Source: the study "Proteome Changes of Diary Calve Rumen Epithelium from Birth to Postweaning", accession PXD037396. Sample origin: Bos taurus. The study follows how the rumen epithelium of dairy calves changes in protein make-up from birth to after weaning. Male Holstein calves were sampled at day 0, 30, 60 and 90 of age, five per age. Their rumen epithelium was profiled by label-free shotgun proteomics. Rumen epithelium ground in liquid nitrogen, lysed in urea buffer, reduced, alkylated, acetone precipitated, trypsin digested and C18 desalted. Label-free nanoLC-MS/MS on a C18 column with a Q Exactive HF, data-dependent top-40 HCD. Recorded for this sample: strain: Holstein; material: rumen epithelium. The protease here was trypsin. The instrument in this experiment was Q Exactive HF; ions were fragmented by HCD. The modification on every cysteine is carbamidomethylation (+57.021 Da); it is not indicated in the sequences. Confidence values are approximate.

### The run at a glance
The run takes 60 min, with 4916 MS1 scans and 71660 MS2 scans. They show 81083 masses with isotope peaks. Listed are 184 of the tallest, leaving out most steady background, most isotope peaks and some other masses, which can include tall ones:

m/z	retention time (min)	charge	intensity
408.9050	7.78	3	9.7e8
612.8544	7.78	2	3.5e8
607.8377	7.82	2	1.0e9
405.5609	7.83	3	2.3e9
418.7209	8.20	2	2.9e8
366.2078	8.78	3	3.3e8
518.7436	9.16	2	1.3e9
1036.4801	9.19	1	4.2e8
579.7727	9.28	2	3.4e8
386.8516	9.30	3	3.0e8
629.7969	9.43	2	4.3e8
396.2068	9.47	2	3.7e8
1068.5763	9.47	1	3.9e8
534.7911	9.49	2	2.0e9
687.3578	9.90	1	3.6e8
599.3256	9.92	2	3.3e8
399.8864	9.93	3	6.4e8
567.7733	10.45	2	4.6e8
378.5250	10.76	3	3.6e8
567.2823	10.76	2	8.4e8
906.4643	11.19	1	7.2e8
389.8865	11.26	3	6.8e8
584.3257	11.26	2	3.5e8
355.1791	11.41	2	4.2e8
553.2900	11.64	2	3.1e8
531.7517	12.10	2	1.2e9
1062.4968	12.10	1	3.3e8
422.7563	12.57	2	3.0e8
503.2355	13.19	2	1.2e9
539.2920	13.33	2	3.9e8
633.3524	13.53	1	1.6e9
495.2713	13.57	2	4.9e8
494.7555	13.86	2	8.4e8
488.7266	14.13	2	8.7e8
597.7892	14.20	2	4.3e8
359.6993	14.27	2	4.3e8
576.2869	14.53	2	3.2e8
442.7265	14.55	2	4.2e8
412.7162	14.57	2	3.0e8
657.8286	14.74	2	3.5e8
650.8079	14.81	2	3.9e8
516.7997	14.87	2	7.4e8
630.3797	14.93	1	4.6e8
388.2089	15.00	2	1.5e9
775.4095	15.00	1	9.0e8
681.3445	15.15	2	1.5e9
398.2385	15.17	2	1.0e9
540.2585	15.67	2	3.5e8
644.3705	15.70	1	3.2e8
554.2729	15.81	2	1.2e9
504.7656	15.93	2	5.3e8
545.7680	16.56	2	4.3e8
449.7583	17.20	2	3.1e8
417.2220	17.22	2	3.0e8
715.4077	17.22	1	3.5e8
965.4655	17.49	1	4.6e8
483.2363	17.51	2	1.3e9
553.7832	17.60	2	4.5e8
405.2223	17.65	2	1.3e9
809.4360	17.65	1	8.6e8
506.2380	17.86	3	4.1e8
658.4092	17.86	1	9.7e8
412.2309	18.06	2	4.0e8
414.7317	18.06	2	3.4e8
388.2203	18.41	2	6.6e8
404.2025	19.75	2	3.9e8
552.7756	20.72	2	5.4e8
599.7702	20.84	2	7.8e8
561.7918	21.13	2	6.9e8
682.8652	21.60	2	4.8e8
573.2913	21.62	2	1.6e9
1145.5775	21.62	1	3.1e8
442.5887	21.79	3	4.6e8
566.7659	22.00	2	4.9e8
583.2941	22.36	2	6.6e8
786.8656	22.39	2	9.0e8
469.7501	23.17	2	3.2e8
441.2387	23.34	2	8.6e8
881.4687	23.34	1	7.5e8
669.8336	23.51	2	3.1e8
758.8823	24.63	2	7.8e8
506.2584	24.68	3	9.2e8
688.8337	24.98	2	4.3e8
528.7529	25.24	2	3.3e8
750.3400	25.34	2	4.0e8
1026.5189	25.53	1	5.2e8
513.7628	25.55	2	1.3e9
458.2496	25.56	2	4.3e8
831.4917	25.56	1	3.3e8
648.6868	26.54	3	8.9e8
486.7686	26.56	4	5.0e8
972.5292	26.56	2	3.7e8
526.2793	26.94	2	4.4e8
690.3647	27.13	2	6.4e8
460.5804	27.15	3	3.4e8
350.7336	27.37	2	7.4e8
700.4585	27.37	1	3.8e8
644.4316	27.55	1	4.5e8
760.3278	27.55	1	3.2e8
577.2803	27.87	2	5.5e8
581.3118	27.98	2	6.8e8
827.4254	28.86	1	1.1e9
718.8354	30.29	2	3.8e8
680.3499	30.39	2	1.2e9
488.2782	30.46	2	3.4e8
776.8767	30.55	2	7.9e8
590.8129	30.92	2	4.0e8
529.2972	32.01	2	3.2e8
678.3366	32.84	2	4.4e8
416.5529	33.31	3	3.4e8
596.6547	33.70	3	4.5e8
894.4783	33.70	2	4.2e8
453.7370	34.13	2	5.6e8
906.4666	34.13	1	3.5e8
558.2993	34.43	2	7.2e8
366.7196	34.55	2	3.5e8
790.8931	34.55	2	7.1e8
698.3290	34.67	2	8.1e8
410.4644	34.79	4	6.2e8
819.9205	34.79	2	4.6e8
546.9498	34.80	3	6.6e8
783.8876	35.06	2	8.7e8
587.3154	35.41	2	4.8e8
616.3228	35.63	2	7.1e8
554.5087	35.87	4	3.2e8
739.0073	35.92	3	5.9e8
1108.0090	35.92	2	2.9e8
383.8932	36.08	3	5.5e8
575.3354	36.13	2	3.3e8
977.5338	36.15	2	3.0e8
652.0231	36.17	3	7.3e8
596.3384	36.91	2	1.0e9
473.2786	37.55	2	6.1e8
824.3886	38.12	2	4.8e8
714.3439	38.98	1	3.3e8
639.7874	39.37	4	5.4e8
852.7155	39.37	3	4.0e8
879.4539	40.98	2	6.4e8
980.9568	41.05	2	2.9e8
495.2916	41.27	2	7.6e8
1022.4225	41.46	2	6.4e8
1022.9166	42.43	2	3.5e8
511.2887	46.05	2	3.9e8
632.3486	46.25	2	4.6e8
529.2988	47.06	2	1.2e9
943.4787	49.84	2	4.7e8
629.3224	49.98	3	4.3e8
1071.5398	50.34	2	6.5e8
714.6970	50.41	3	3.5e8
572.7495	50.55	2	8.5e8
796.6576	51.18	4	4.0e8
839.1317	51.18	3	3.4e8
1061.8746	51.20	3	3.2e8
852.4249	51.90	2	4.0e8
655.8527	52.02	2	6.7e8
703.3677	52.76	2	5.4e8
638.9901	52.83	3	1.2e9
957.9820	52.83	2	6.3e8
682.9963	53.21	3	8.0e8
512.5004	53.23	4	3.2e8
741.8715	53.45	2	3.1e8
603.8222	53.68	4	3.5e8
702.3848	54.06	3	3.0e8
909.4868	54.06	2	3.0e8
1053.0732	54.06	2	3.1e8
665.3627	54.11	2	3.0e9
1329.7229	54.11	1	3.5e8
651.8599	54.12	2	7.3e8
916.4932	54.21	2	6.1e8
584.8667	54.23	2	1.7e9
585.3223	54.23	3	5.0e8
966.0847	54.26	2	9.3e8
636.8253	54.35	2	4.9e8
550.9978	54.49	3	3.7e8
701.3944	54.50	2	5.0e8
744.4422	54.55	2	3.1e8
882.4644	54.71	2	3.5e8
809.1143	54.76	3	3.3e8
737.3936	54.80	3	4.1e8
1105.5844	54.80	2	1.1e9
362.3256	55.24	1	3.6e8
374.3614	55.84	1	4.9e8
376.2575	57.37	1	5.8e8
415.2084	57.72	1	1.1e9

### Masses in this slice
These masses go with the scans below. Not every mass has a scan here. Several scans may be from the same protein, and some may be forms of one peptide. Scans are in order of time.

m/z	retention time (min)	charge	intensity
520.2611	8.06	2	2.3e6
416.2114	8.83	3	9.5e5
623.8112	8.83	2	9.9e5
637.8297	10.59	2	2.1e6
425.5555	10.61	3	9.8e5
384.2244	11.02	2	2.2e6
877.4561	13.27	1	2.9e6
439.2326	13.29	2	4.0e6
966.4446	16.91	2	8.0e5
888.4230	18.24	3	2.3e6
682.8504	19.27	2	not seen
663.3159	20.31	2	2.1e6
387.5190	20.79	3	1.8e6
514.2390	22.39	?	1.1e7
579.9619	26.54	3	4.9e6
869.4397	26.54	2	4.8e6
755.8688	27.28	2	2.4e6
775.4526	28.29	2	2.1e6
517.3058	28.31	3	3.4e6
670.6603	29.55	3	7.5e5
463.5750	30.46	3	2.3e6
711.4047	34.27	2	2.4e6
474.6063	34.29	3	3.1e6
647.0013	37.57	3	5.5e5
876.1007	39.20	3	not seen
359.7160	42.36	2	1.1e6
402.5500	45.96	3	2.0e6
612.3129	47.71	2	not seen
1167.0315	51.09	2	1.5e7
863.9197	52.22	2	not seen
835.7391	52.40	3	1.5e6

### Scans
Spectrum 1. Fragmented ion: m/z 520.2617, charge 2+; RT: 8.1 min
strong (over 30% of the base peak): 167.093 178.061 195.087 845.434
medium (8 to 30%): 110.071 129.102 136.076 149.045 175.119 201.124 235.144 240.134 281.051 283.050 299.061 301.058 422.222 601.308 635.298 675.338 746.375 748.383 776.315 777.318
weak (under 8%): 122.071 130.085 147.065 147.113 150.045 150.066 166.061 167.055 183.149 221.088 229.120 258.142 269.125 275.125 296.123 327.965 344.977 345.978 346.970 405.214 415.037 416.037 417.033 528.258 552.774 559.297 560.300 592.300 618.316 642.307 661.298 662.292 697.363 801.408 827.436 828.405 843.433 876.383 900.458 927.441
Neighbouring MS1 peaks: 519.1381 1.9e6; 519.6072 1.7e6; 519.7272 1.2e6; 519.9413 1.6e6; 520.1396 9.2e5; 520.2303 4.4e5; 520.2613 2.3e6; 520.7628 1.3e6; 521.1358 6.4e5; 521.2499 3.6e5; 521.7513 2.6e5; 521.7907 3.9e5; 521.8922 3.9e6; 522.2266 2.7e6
Fragment assignments:
imm. H 110.071
a2 167.093
y1 175.119
b2 195.087
y5 635.298
y6 748.383
y7-NH3 828.405
y7 845.434
Match: GHPLTETER
Confidence: near certain, 99%
Competing matches: n/a

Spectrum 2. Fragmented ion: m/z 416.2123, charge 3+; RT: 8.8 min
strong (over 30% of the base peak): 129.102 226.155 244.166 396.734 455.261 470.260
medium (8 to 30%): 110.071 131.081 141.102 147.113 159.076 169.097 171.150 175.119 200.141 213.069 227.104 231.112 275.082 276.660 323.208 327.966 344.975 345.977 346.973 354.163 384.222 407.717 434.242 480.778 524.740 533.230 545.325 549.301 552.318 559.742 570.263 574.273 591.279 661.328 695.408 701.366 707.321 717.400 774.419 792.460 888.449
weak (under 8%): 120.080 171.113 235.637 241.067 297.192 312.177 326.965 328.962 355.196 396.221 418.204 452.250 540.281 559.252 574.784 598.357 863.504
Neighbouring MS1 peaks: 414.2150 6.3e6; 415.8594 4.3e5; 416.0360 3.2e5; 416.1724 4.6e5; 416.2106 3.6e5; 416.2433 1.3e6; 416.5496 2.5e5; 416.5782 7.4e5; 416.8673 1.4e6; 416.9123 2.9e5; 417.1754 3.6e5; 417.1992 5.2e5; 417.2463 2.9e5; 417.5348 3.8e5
Fragment assignments:
a2 171.150
y1 175.119
y3 418.204
y8++ 524.740
y4 533.230
y9++ 574.273
y5 661.328
y6 774.419
y7 888.449
Match: VVCNIKDNER
Confidence: very likely, 90%
Competing matches: n/a

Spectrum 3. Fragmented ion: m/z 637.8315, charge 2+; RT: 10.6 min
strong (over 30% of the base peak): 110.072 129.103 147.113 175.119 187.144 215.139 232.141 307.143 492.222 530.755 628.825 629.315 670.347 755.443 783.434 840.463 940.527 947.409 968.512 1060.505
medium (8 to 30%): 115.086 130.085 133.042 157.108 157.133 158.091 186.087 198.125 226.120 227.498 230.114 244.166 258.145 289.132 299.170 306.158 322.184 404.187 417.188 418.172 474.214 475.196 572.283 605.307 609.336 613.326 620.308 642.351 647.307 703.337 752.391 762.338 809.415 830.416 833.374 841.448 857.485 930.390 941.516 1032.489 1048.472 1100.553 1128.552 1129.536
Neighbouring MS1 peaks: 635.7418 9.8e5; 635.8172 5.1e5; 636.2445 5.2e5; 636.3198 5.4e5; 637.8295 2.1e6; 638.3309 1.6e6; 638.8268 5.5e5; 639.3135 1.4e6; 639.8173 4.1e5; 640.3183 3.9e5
Fragment assignments:
y1-H2O 129.103
y1-NH3 130.085
imm. C(cam) 133.042
y1 147.113
y2-H2O 289.132
IGQ internal 299.170
y2 307.143
y3-H2O 417.188
y3-NH3 418.172
y4-H2O 474.214
y4-NH3 475.196
y4 492.222
y5 605.307
precursor-H2O++ 628.825
precursor-NH3++ 629.315
a6 642.351
b6 670.347
a7 755.443
b7 783.434
b8 840.463
b9 968.512
a10 1100.553
b10 1128.552
Match: RPSETVIGQCK
Confidence: near certain, 99%
Competing matches: n/a

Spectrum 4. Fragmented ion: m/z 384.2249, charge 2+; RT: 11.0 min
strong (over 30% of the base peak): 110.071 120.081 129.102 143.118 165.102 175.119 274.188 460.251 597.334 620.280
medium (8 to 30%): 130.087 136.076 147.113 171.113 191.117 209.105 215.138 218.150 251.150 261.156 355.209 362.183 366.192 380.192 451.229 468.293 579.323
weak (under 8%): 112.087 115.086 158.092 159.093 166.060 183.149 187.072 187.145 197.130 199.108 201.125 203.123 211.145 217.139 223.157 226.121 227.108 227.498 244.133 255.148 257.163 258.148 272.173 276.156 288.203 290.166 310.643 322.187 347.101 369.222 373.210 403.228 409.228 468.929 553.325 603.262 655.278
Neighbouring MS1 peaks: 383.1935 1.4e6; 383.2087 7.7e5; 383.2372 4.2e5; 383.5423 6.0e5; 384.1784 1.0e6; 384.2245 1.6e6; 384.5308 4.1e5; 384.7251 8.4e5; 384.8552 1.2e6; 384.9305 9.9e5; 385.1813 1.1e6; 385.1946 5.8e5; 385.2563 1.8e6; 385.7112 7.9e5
Fragment assignments:
imm. H 110.071
y1-H2O 129.102
y1-NH3 130.087
a2 143.118
y1 147.113
b2 171.113
y2-NH3 201.125
y2 218.150
y5-H2O++ 290.166
LHA internal 322.187
y3 355.209
ELH-H2O internal 362.183
ELH internal 380.192
ELHA internal 451.229
y4 468.293
y5-H2O 579.323
y5 597.334
Match: GLELHAK
Confidence: near certain, 99%
Competing matches: n/a

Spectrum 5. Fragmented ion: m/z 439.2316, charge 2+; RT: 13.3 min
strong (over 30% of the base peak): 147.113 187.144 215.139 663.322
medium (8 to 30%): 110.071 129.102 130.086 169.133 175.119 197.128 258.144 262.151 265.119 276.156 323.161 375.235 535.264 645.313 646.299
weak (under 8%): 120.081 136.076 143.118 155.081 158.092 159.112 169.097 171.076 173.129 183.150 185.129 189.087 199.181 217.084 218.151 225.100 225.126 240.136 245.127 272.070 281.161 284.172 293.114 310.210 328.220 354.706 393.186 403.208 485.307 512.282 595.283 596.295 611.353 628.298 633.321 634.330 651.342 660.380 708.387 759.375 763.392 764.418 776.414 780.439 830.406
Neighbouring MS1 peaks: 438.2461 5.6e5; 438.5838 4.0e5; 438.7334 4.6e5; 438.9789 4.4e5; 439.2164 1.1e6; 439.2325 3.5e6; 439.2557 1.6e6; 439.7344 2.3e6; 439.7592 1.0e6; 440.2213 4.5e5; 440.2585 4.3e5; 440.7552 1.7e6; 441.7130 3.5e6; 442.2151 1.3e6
Fragment assignments:
y1-NH3 158.092
y1 175.119
a2 187.144
b2-H2O 197.128
b2 215.139
y2-NH3 245.127
y2 262.151
y5-H2O++ 323.161
y3 375.235
y4 535.264
y5-H2O 645.313
y5-NH3 646.299
y5 663.322
y6-NH3 759.375
y6 776.414
Match: TIQCLSR
Confidence: near certain, 99%
Competing matches: n/a

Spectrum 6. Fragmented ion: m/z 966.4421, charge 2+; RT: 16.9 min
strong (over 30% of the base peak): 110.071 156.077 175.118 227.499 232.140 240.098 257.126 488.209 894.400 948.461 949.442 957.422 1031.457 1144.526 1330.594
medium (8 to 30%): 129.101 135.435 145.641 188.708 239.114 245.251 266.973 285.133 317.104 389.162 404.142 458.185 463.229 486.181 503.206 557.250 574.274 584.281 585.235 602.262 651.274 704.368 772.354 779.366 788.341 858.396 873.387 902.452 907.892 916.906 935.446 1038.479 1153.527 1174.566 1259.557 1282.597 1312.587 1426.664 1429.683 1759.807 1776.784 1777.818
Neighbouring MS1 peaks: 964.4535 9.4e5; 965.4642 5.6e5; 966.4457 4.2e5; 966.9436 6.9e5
Fragment assignments:
imm. H 110.071
y1 156.077
y2-H2O 239.114
y2 257.126
b4 389.162
SSDN internal 404.142
b5-NH3 486.181
y5 488.209
b5 503.206
y6 651.274
y14++ 772.354
y7 779.366
b8 788.341
y16++ 873.387
y8 894.400
y17-H2O++ 907.892
y17++ 916.906
precursor-H2O++ 957.422
y9 1031.457
b10 1038.479
y10 1144.526
b11 1153.527
y11 1259.557
y12-H2O 1312.587
y12 1330.594
b13-H2O 1426.664
y13 1429.683
b17-NH3 1759.807
b17 1776.784
Match: VSSDNVADLHDKYSGSTH
Confidence: near certain, 99%
Competing matches: n/a

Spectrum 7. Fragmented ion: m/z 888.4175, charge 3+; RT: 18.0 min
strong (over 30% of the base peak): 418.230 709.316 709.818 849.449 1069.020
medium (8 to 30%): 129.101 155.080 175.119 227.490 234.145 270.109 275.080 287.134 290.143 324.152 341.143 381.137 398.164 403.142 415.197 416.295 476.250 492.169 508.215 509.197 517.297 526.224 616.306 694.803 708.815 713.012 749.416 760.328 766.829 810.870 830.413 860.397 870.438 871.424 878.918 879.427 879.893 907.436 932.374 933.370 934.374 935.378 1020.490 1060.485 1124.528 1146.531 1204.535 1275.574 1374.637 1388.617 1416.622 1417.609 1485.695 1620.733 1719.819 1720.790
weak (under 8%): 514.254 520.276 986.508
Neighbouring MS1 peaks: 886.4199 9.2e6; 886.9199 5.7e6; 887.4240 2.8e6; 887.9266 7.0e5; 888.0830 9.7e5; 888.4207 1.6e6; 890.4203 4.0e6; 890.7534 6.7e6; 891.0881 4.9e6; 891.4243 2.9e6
Fragment assignments:
y1-H2O 129.101
b2 155.080
y2 234.145
b3 270.109
PPE internal 324.152
PDQ internal 341.143
b4-NH3 381.137
b4 398.164
y4 418.230
b5-H2O 508.215
b5-NH3 509.197
y5 517.297
PPEPV internal 520.276
b5 526.224
y13++ 694.803
y17++ 907.436
y19++ 1020.490
y10 1060.485
y20++ 1069.020
y21-NH3++ 1124.528
b11 1146.531
y13 1388.617
Match: GPDQQPPEPVTKPCAENNADVPSSK via the M+1 peak
Confidence: near certain, 99%
Competing matches: n/a

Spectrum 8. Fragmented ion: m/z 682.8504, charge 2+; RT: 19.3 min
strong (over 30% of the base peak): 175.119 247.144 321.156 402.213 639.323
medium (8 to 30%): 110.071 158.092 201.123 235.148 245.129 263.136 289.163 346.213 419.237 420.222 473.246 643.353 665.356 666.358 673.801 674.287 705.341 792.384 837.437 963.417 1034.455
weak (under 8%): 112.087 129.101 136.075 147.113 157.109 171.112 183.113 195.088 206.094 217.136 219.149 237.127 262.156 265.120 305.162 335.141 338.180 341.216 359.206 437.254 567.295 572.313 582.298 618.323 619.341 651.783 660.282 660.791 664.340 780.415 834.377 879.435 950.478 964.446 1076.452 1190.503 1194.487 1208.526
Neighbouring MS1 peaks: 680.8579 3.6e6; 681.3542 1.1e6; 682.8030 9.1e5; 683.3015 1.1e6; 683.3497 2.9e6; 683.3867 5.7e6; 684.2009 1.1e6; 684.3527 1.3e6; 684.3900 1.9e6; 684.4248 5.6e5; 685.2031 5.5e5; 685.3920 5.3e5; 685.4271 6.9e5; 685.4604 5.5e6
Fragment assignments:
imm. H 110.071
imm. R-NH3 112.087
y1-H2O 157.109
y1-NH3 158.092
y1 175.119
y2-NH3 245.129
y2 262.156
y4 473.246
y5 572.313
y6 643.353
y7 780.415
y8 837.437
Match: LADDLGHAVPNSR
Confidence: near certain, 99%
Competing matches: n/a

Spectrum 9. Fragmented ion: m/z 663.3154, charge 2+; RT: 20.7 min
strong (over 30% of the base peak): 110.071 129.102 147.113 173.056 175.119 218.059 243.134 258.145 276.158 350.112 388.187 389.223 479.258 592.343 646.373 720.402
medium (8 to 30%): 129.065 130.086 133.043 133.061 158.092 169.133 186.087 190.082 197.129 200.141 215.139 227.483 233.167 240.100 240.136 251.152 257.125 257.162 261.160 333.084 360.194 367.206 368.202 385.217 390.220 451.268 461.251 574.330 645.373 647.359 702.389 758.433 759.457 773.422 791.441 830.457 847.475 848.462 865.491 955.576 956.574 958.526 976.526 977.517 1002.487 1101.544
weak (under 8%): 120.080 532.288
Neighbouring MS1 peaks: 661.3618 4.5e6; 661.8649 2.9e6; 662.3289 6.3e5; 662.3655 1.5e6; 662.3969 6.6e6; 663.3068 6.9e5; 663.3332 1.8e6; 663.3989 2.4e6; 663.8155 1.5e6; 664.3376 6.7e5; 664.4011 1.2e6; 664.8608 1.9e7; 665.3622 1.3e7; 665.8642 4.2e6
Fragment assignments:
imm. H 110.071
imm. C(cam) 133.043
y1 133.061
y2-NH3 173.056
y2 190.082
a2 215.139
b2 243.134
QAG internal 257.125
y3-NH3 333.084
y3 350.112
a4 451.268
b4-H2O 461.251
b4 479.258
b5-H2O 574.330
b5 592.343
b6-H2O 702.389
b6 720.402
b7-H2O 773.422
b7 791.441
b8-H2O 830.457
b8 848.462
b9 976.526
Match: EIVHLQAGQCGN
Confidence: toss-up, 50%
Competing matches: EIVHIQAGQCGN [toss-up, 50%]
The I/L forms fit the peaks equally well.

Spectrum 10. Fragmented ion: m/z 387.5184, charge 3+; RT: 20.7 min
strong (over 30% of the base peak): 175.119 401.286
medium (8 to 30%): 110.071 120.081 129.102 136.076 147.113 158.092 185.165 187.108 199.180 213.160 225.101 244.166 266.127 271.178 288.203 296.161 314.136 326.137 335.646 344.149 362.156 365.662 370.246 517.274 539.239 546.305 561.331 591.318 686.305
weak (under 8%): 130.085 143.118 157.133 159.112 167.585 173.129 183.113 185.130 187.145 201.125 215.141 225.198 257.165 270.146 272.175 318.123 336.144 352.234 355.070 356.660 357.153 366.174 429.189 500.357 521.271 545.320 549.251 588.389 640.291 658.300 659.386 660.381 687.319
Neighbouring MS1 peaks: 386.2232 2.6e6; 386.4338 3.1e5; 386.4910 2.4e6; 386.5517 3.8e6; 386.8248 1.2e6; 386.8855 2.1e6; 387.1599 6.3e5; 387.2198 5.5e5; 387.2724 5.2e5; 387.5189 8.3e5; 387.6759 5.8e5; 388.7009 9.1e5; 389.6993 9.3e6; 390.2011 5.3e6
Fragment assignments:
imm. H 110.071
imm. F 120.081
y1-NH3 158.092
y1 175.119
b2 225.101
y2-NH3 318.123
b3-H2O 344.149
b3 362.156
y4 539.239
y5 686.305
Match: HSHIFGFCR
Confidence: near certain, 99%
Competing matches: n/a

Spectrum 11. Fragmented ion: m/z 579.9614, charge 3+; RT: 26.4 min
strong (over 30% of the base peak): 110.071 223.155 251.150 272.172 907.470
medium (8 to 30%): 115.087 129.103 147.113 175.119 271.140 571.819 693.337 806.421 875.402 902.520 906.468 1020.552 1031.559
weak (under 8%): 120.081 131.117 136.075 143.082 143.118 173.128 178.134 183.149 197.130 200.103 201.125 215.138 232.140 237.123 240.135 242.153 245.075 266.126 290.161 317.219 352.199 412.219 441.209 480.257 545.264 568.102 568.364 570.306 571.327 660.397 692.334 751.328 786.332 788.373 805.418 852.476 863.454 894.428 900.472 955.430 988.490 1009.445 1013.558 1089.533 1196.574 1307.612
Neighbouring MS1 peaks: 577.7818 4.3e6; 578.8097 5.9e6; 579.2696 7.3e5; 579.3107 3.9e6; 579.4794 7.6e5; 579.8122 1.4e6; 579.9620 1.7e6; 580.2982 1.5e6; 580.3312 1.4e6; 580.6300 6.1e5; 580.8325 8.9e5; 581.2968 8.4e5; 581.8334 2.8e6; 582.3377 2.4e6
Fragment assignments:
imm. H 110.071
a2 115.087
b2 143.082
y1 175.119
GAH internal 266.126
b3 271.140
y2 272.172
HTL internal 352.199
y7 788.373
y8 875.402
y9 988.490
y10 1089.533
Match: AAQIGAHTLSGACLDPR
Confidence: near certain, 99%
Competing matches: n/a
Probable second peptide in the scan: KEELTLEGIK/2 at m/z 580.33, with y1 147.113, y3 317.219, y6 660.397, b8 900.472, y8 902.520, b9 1013.558, y9 1031.559

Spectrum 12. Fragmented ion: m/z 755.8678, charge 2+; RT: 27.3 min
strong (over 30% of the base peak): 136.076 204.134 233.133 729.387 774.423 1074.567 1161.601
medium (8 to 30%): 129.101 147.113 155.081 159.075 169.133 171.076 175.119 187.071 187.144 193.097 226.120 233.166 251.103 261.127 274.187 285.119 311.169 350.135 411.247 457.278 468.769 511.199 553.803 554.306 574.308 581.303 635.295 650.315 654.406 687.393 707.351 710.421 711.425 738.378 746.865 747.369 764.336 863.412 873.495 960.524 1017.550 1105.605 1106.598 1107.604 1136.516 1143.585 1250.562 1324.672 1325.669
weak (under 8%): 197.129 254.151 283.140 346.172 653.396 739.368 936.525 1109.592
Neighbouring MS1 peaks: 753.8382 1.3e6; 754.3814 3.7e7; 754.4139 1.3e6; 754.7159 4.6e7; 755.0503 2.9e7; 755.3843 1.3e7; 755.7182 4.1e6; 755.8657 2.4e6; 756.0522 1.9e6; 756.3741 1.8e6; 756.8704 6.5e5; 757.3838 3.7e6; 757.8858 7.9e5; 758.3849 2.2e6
Fragment assignments:
imm. Y 136.076
a2 159.075
y1 175.119
b2 187.071
YS internal 251.103
y2 274.187
b3 350.135
y3 411.247
y4 574.308
y11++ 581.303
y5 687.393
precursor-H2O++ 746.865
precursor-H2O++ isotope 747.369
y6 774.423
y7 873.495
y8 960.524
y9 1017.550
y10 1074.567
y11-H2O 1143.585
y11 1161.601
y12 1324.672
y12 isotope 1325.669
Match: DAYSGGSVSLYHVR
Confidence: near certain, 99%
Competing matches: n/a

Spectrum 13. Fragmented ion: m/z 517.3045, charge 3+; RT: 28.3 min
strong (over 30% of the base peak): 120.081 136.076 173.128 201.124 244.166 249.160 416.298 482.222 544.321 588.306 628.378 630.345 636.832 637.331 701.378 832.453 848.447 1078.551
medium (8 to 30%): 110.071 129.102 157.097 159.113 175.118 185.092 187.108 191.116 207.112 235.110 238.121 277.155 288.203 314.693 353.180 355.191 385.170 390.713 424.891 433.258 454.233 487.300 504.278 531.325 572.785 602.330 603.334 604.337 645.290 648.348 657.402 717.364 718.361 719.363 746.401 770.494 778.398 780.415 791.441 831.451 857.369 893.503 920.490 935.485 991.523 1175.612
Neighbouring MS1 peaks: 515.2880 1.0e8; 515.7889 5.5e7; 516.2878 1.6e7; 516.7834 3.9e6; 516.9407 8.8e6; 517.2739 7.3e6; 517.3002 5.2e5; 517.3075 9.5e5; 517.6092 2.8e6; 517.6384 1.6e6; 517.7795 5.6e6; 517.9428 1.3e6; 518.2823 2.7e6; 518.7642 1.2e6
Fragment assignments:
imm. H 110.071
y1 175.118
y2 288.203
b6++ 355.191
b7++ 390.713
y4 487.300
y5 544.321
y6 657.402
y7 770.494
b7 780.415
b8 893.503
Match: KLMHQAALLGQALR
Confidence: very likely, 90%
Competing matches: n/a

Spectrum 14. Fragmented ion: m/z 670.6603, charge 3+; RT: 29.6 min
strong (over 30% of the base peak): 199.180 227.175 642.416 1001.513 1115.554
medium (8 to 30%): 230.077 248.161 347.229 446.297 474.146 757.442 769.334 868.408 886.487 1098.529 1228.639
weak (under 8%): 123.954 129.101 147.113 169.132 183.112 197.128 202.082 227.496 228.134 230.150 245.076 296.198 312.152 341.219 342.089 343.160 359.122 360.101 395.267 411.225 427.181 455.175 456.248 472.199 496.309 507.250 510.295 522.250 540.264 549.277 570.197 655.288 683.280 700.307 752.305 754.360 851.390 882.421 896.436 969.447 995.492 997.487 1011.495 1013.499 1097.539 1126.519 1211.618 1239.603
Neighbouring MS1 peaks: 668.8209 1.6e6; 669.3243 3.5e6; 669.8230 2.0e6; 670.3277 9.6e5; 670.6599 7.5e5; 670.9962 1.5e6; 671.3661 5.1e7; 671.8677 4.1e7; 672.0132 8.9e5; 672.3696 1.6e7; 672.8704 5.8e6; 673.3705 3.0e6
Fragment assignments:
y1-H2O 129.101
y1 147.113
b2 230.150
y3 347.229
b5-NH3 510.295
b10-H2O++ 549.277
b9-H2O 969.447
b10-H2O 1097.539
b10-NH3 1098.529
b10 1115.554
b11-NH3 1211.618
b11 1228.639
Match: KTPVTDSEEKLGM[+15.9949]DDLSK via the M+1 peak
Confidence: long shot, 25%
Competing matches: n/a

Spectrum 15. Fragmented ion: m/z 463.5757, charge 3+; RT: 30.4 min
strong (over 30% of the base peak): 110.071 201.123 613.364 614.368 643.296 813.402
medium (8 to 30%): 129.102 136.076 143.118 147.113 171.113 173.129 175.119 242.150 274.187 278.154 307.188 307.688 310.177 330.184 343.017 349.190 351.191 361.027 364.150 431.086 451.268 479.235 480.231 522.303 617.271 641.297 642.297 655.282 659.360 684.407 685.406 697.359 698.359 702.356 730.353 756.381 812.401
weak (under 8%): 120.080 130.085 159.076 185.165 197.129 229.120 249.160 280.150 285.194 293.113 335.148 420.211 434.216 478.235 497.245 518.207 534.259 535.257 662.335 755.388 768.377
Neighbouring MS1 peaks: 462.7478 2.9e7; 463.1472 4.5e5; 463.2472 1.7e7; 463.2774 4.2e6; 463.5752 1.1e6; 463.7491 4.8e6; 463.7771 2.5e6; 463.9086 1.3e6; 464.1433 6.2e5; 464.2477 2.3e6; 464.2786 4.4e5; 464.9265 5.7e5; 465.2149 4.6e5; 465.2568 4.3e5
Fragment assignments:
imm. H 110.071
imm. Y 136.076
y1 175.119
y5++ 330.184
y3 451.268
b4 518.207
y4 522.303
b5 617.271
y5 659.360
a6 702.356
b6 730.353
Match: MDRDVLHAYLR
Confidence: near certain, 99%
Competing matches: n/a

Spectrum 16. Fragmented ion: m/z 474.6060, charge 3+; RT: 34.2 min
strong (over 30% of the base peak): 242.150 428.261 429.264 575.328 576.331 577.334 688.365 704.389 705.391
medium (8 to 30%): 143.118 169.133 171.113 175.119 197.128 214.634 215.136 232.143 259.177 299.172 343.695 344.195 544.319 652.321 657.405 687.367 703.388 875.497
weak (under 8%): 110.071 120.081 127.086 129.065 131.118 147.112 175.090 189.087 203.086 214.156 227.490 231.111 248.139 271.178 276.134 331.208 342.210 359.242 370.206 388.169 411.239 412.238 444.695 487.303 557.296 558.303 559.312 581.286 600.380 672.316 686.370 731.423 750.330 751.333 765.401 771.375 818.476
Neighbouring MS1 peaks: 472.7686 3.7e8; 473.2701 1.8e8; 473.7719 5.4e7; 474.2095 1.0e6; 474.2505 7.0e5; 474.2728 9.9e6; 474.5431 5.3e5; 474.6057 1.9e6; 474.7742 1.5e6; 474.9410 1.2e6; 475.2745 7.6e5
Against scan 13, the neutral mass is about 128.10 Da lighter. Recurring here: scan 13's y1, y4, y5 and y6. Shifted by that mass: scan 13's b7 to 652.321 (b6 here), b8 to 765.401 (b7 here).
Fragment assignments:
imm. H 110.071
y1 175.119
y2-NH3 271.178
y3-NH3 342.210
y3 359.242
y4 487.303
y5 544.319
b5 581.286
b6 652.321
y6 657.405
b7 765.401
Match: LMHQAALLGQALR
Confidence: very likely, 90%
Competing matches: n/a

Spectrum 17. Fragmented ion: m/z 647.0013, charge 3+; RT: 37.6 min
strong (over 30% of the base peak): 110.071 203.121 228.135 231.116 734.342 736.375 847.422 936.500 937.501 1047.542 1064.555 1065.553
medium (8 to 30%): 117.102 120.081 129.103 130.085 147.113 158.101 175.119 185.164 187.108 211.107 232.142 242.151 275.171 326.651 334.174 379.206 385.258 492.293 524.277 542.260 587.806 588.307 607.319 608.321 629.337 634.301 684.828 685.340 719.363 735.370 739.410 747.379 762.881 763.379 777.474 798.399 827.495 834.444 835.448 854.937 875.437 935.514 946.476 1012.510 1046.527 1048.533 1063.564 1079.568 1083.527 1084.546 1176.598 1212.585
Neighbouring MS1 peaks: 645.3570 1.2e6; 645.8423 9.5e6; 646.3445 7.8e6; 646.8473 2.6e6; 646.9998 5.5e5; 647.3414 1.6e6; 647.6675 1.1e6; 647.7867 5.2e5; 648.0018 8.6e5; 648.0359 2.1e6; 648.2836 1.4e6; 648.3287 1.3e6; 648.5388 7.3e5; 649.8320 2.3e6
Fragment assignments:
imm. H 110.071
y1 175.119
a2 203.121
b2 231.116
LAG internal 242.151
b12-H2O++ 587.806
y5 634.301
y6 747.379
y14++ 762.881
y14++ isotope 763.379
y15++ 798.399
b16++ 847.422
y16++ 854.937
y7 875.437
y8 946.476
b11 1064.555
y9 1083.527
y10 1212.585
Match: MVLAGVGVEHAQLVECAR
Confidence: near certain, 99%
Competing matches: n/a
Probable second peptide in the scan: VQQTVQDLFGR/2 at m/z 645.84, with b2 228.135, y2 232.142, y3 379.206, y4 492.293, y5 607.319, y7 834.444

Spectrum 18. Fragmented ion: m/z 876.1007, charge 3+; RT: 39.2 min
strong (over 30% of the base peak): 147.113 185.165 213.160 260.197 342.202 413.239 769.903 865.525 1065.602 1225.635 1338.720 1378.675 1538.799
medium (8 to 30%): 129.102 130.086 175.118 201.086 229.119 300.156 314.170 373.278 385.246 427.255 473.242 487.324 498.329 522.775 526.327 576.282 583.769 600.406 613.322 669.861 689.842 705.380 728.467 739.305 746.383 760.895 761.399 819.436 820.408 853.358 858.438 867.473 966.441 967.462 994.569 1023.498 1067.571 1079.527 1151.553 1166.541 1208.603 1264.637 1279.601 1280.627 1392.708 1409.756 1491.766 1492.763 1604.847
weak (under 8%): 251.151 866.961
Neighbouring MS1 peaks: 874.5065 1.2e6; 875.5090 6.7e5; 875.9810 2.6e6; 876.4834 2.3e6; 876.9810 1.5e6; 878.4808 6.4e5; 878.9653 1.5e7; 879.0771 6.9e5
Fragment assignments:
y1-H2O 129.102
y1-NH3 130.086
y1 147.113
b2 251.151
b8++ 473.242
b9++ 522.775
y8 820.408
y9 967.462
Match: LHDEIHTVVVSSSGPTFSVEVDGSK
Confidence: very likely, 90%
Competing matches: n/a
Probable second peptide in the scan: LVEALCAEHQINLIK/2 at m/z 875.98, with b2 213.160, y2 260.197, b3 342.202, y3 373.278, b4 413.239, y4 487.324, b5 526.327, y5 600.406, y6 728.467, y7 865.525, y8 994.569, b9 1023.498, y9 1065.602, b10 1151.553, y10 1225.635, b11 1264.637, y11 1338.720, b12 1378.675, y12 1409.756, b13 1491.766, y13 1538.799, b14 1604.847

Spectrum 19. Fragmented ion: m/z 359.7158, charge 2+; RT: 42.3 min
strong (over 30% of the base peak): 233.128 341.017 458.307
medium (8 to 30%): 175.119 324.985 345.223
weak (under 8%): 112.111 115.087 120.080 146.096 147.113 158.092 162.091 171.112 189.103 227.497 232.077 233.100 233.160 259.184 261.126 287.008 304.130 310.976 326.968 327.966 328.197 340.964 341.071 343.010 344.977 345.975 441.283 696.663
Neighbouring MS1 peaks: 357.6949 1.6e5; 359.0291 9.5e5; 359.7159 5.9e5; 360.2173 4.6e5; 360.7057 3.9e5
Fragment assignments: none made
Match: unknown

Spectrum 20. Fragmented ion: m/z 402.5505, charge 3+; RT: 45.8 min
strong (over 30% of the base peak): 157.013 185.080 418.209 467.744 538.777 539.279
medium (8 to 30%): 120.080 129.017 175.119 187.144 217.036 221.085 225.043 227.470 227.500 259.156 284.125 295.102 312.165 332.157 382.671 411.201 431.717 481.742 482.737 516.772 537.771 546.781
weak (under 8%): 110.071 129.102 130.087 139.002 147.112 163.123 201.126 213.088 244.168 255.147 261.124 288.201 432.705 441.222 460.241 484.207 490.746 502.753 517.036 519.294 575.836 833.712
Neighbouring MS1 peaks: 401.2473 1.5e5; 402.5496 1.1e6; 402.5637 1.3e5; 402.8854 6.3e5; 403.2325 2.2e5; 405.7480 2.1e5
Fragment assignments: none made
Match: not identified

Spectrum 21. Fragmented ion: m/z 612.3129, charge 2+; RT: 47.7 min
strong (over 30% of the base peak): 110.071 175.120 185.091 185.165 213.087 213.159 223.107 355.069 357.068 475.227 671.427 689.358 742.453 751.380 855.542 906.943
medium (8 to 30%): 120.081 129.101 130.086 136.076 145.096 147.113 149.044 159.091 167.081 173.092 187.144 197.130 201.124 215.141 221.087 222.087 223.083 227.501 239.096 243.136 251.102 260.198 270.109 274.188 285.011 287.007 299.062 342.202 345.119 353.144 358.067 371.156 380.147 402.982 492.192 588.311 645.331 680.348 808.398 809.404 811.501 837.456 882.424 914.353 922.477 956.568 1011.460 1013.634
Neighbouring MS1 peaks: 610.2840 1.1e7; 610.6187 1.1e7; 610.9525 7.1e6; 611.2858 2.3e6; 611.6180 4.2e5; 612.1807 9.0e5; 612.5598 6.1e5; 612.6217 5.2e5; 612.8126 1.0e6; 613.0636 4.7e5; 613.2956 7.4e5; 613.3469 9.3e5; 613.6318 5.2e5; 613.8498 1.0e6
Fragment assignments:
imm. F 120.081
y1-H2O 129.101
y1-NH3 130.086
y1 147.113
a2 185.165
b2 213.159
y2 260.198
b3 342.202
PSC internal 345.119
PSCF internal 492.192
y6 751.380
y7 882.424
y8 1011.460
Match: VLEMPSCFLK
Confidence: near certain, 99%
Competing matches: n/a

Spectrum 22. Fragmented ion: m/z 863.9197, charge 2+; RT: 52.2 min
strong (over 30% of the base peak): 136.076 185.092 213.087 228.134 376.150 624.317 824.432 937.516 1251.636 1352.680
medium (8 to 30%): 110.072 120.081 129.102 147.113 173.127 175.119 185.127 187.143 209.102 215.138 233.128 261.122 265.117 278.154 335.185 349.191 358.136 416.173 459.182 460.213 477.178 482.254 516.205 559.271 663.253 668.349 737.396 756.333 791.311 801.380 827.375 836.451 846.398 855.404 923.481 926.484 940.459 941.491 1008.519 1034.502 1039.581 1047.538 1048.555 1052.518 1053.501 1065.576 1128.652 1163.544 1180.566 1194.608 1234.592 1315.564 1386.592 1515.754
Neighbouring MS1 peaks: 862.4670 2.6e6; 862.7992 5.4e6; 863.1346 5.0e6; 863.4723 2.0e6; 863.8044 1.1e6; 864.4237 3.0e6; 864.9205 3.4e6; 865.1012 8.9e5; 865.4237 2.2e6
Fragment assignments:
imm. H 110.072
y1 175.119
b2 228.134
y5 756.333
y6 827.375
precursor-NH3++ 855.404
y7 940.459
y8-H2O 1053.501
y10 1315.564
y11 1386.592
Match: INLAEDMLAWEHER
Confidence: very likely, 90%
Competing matches: n/a
Probable second peptide in the scan: DPYTGEQISLFQAMK/2 at m/z 864.42, with y1 147.113, b2 213.087, y2 278.154, y3 349.191, b3 376.150, y5 624.317, y6 737.396, b7 791.311, y7 824.432, y8 937.516, y9 1065.576, y10 1194.608, y11 1251.636, y12 1352.680

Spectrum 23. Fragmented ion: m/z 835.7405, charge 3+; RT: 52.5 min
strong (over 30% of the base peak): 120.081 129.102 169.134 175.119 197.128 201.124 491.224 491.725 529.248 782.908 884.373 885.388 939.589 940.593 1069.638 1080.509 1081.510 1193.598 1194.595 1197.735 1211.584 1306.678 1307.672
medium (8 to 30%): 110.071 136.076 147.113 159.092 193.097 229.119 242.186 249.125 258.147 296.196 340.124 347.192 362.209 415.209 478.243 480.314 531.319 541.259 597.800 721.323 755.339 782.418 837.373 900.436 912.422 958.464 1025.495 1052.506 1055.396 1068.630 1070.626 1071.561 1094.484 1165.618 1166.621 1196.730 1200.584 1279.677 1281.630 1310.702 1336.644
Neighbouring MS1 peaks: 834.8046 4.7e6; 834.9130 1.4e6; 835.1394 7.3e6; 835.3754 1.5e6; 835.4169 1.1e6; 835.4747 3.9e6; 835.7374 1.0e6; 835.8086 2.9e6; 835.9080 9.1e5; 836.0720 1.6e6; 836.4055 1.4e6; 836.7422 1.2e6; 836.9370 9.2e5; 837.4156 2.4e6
Fragment assignments:
imm. H 110.071
imm. F 120.081
y1-H2O 129.102
y1 147.113
imm. W 159.092
a2 201.124
b2 229.119
y3 415.209
y15++ 900.436
y8 958.464
y9 1071.561
y10 1200.584
Match: EVFGSSVPTSWQEISLEDVHMK
Confidence: very likely, 90%
Competing matches: n/a

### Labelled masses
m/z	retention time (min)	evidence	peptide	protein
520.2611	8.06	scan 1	GHPLTETER	PCCA
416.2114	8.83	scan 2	VVCNIKDNER	TXNRD1
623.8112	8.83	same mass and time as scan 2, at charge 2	VVCNIKDNER	TXNRD1
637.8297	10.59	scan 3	RPSETVIGQCK	BTHRG
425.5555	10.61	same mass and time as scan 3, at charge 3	RPSETVIGQCK	BTHRG
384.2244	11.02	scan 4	GLELHAK	ETFDH
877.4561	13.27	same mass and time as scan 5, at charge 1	TIQCLSR	PCCA
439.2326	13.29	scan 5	TIQCLSR	PCCA
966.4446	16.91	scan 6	VSSDNVADLHDKYSGSTH	PSMB5
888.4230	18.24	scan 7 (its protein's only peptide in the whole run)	GPDQQPPEPVTKPCAENNADVPSSK via the M+1 peak	LYAR (rests on one peptide)
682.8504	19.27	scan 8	LADDLGHAVPNSR	MRPL50
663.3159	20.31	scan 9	EIVHLQAGQCGN (I or L uncertain)	TUBB5 (or a close relative)
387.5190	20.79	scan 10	HSHIFGFCR	BTHRG
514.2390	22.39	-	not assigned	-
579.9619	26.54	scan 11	AAQIGAHTLSGACLDPR	ETFDH
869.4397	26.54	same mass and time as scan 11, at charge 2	AAQIGAHTLSGACLDPR	ETFDH
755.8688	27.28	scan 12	DAYSGGSVSLYHVR	PSMB5
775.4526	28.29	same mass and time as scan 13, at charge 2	KLMHQAALLGQALR	TXNRD1
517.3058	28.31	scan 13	KLMHQAALLGQALR	TXNRD1
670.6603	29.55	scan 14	KTPVTDSEEKLGM[+15.9949]DDLSK via the M+1 peak (only a guess)	PDS5B, if the peptide is right
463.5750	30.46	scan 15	MDRDVLHAYLR	PMPCA
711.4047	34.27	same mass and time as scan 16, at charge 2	LMHQAALLGQALR	TXNRD1
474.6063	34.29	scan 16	LMHQAALLGQALR	TXNRD1
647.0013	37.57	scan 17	MVLAGVGVEHAQLVECAR	PMPCA
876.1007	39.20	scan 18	LHDEIHTVVVSSSGPTFSVEVDGSK	PCCA
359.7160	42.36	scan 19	not assigned	-
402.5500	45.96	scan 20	not assigned	-
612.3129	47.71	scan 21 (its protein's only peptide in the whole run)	VLEMPSCFLK	STAP2 (rests on one peptide)
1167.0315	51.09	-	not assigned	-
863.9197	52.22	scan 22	INLAEDMLAWEHER	NCLN
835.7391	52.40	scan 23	EVFGSSVPTSWQEISLEDVHMK	MRPL50

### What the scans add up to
- Scans 1, 5 and 18: 3 peptides of Propionyl-CoA carboxylase alpha chain, mitochondrial (PCCA, A0A3Q1LYL5). These scans cover residues 514-522, 567-591 and 615-621 of its 750 residues.
- Scans 2, 13 and 16: 3 peptides of Thioredoxin reductase 1, cytoplasmic (TXNRD1, O62768). These scans cover residues 68-81 and 425-434 of its 499 residues.
- Scans 3 and 10: 2 peptides of Histidine-rich glycoprotein (BTHRG, Q9BGU1). These scans cover residues 99-109 and 214-222 of its 546 residues.
- Scans 4 and 11: 2 peptides of Electron transfer flavoprotein-ubiquinone oxidoreductase, mitochondrial (ETFDH, Q2KIG0). These scans cover residues 106-122 and 234-240 of its 617 residues.
- Scans 6 and 12: 2 peptides of Proteasome subunit beta type-5 (PSMB5, Q32KL2). These scans cover residues 226-239 and 246-263 of its 263 residues.
- Scans 8 and 23: 2 peptides of Large ribosomal subunit protein mL50 (MRPL50, Q2KI49). These scans cover residues 77-98 and 105-117 of its 159 residues.
- Scans 15 and 17: 2 peptides of Mitochondrial-processing peptidase subunit alpha (PMPCA, Q0P5M8). These scans cover residues 233-243 and 251-268 of its 525 residues.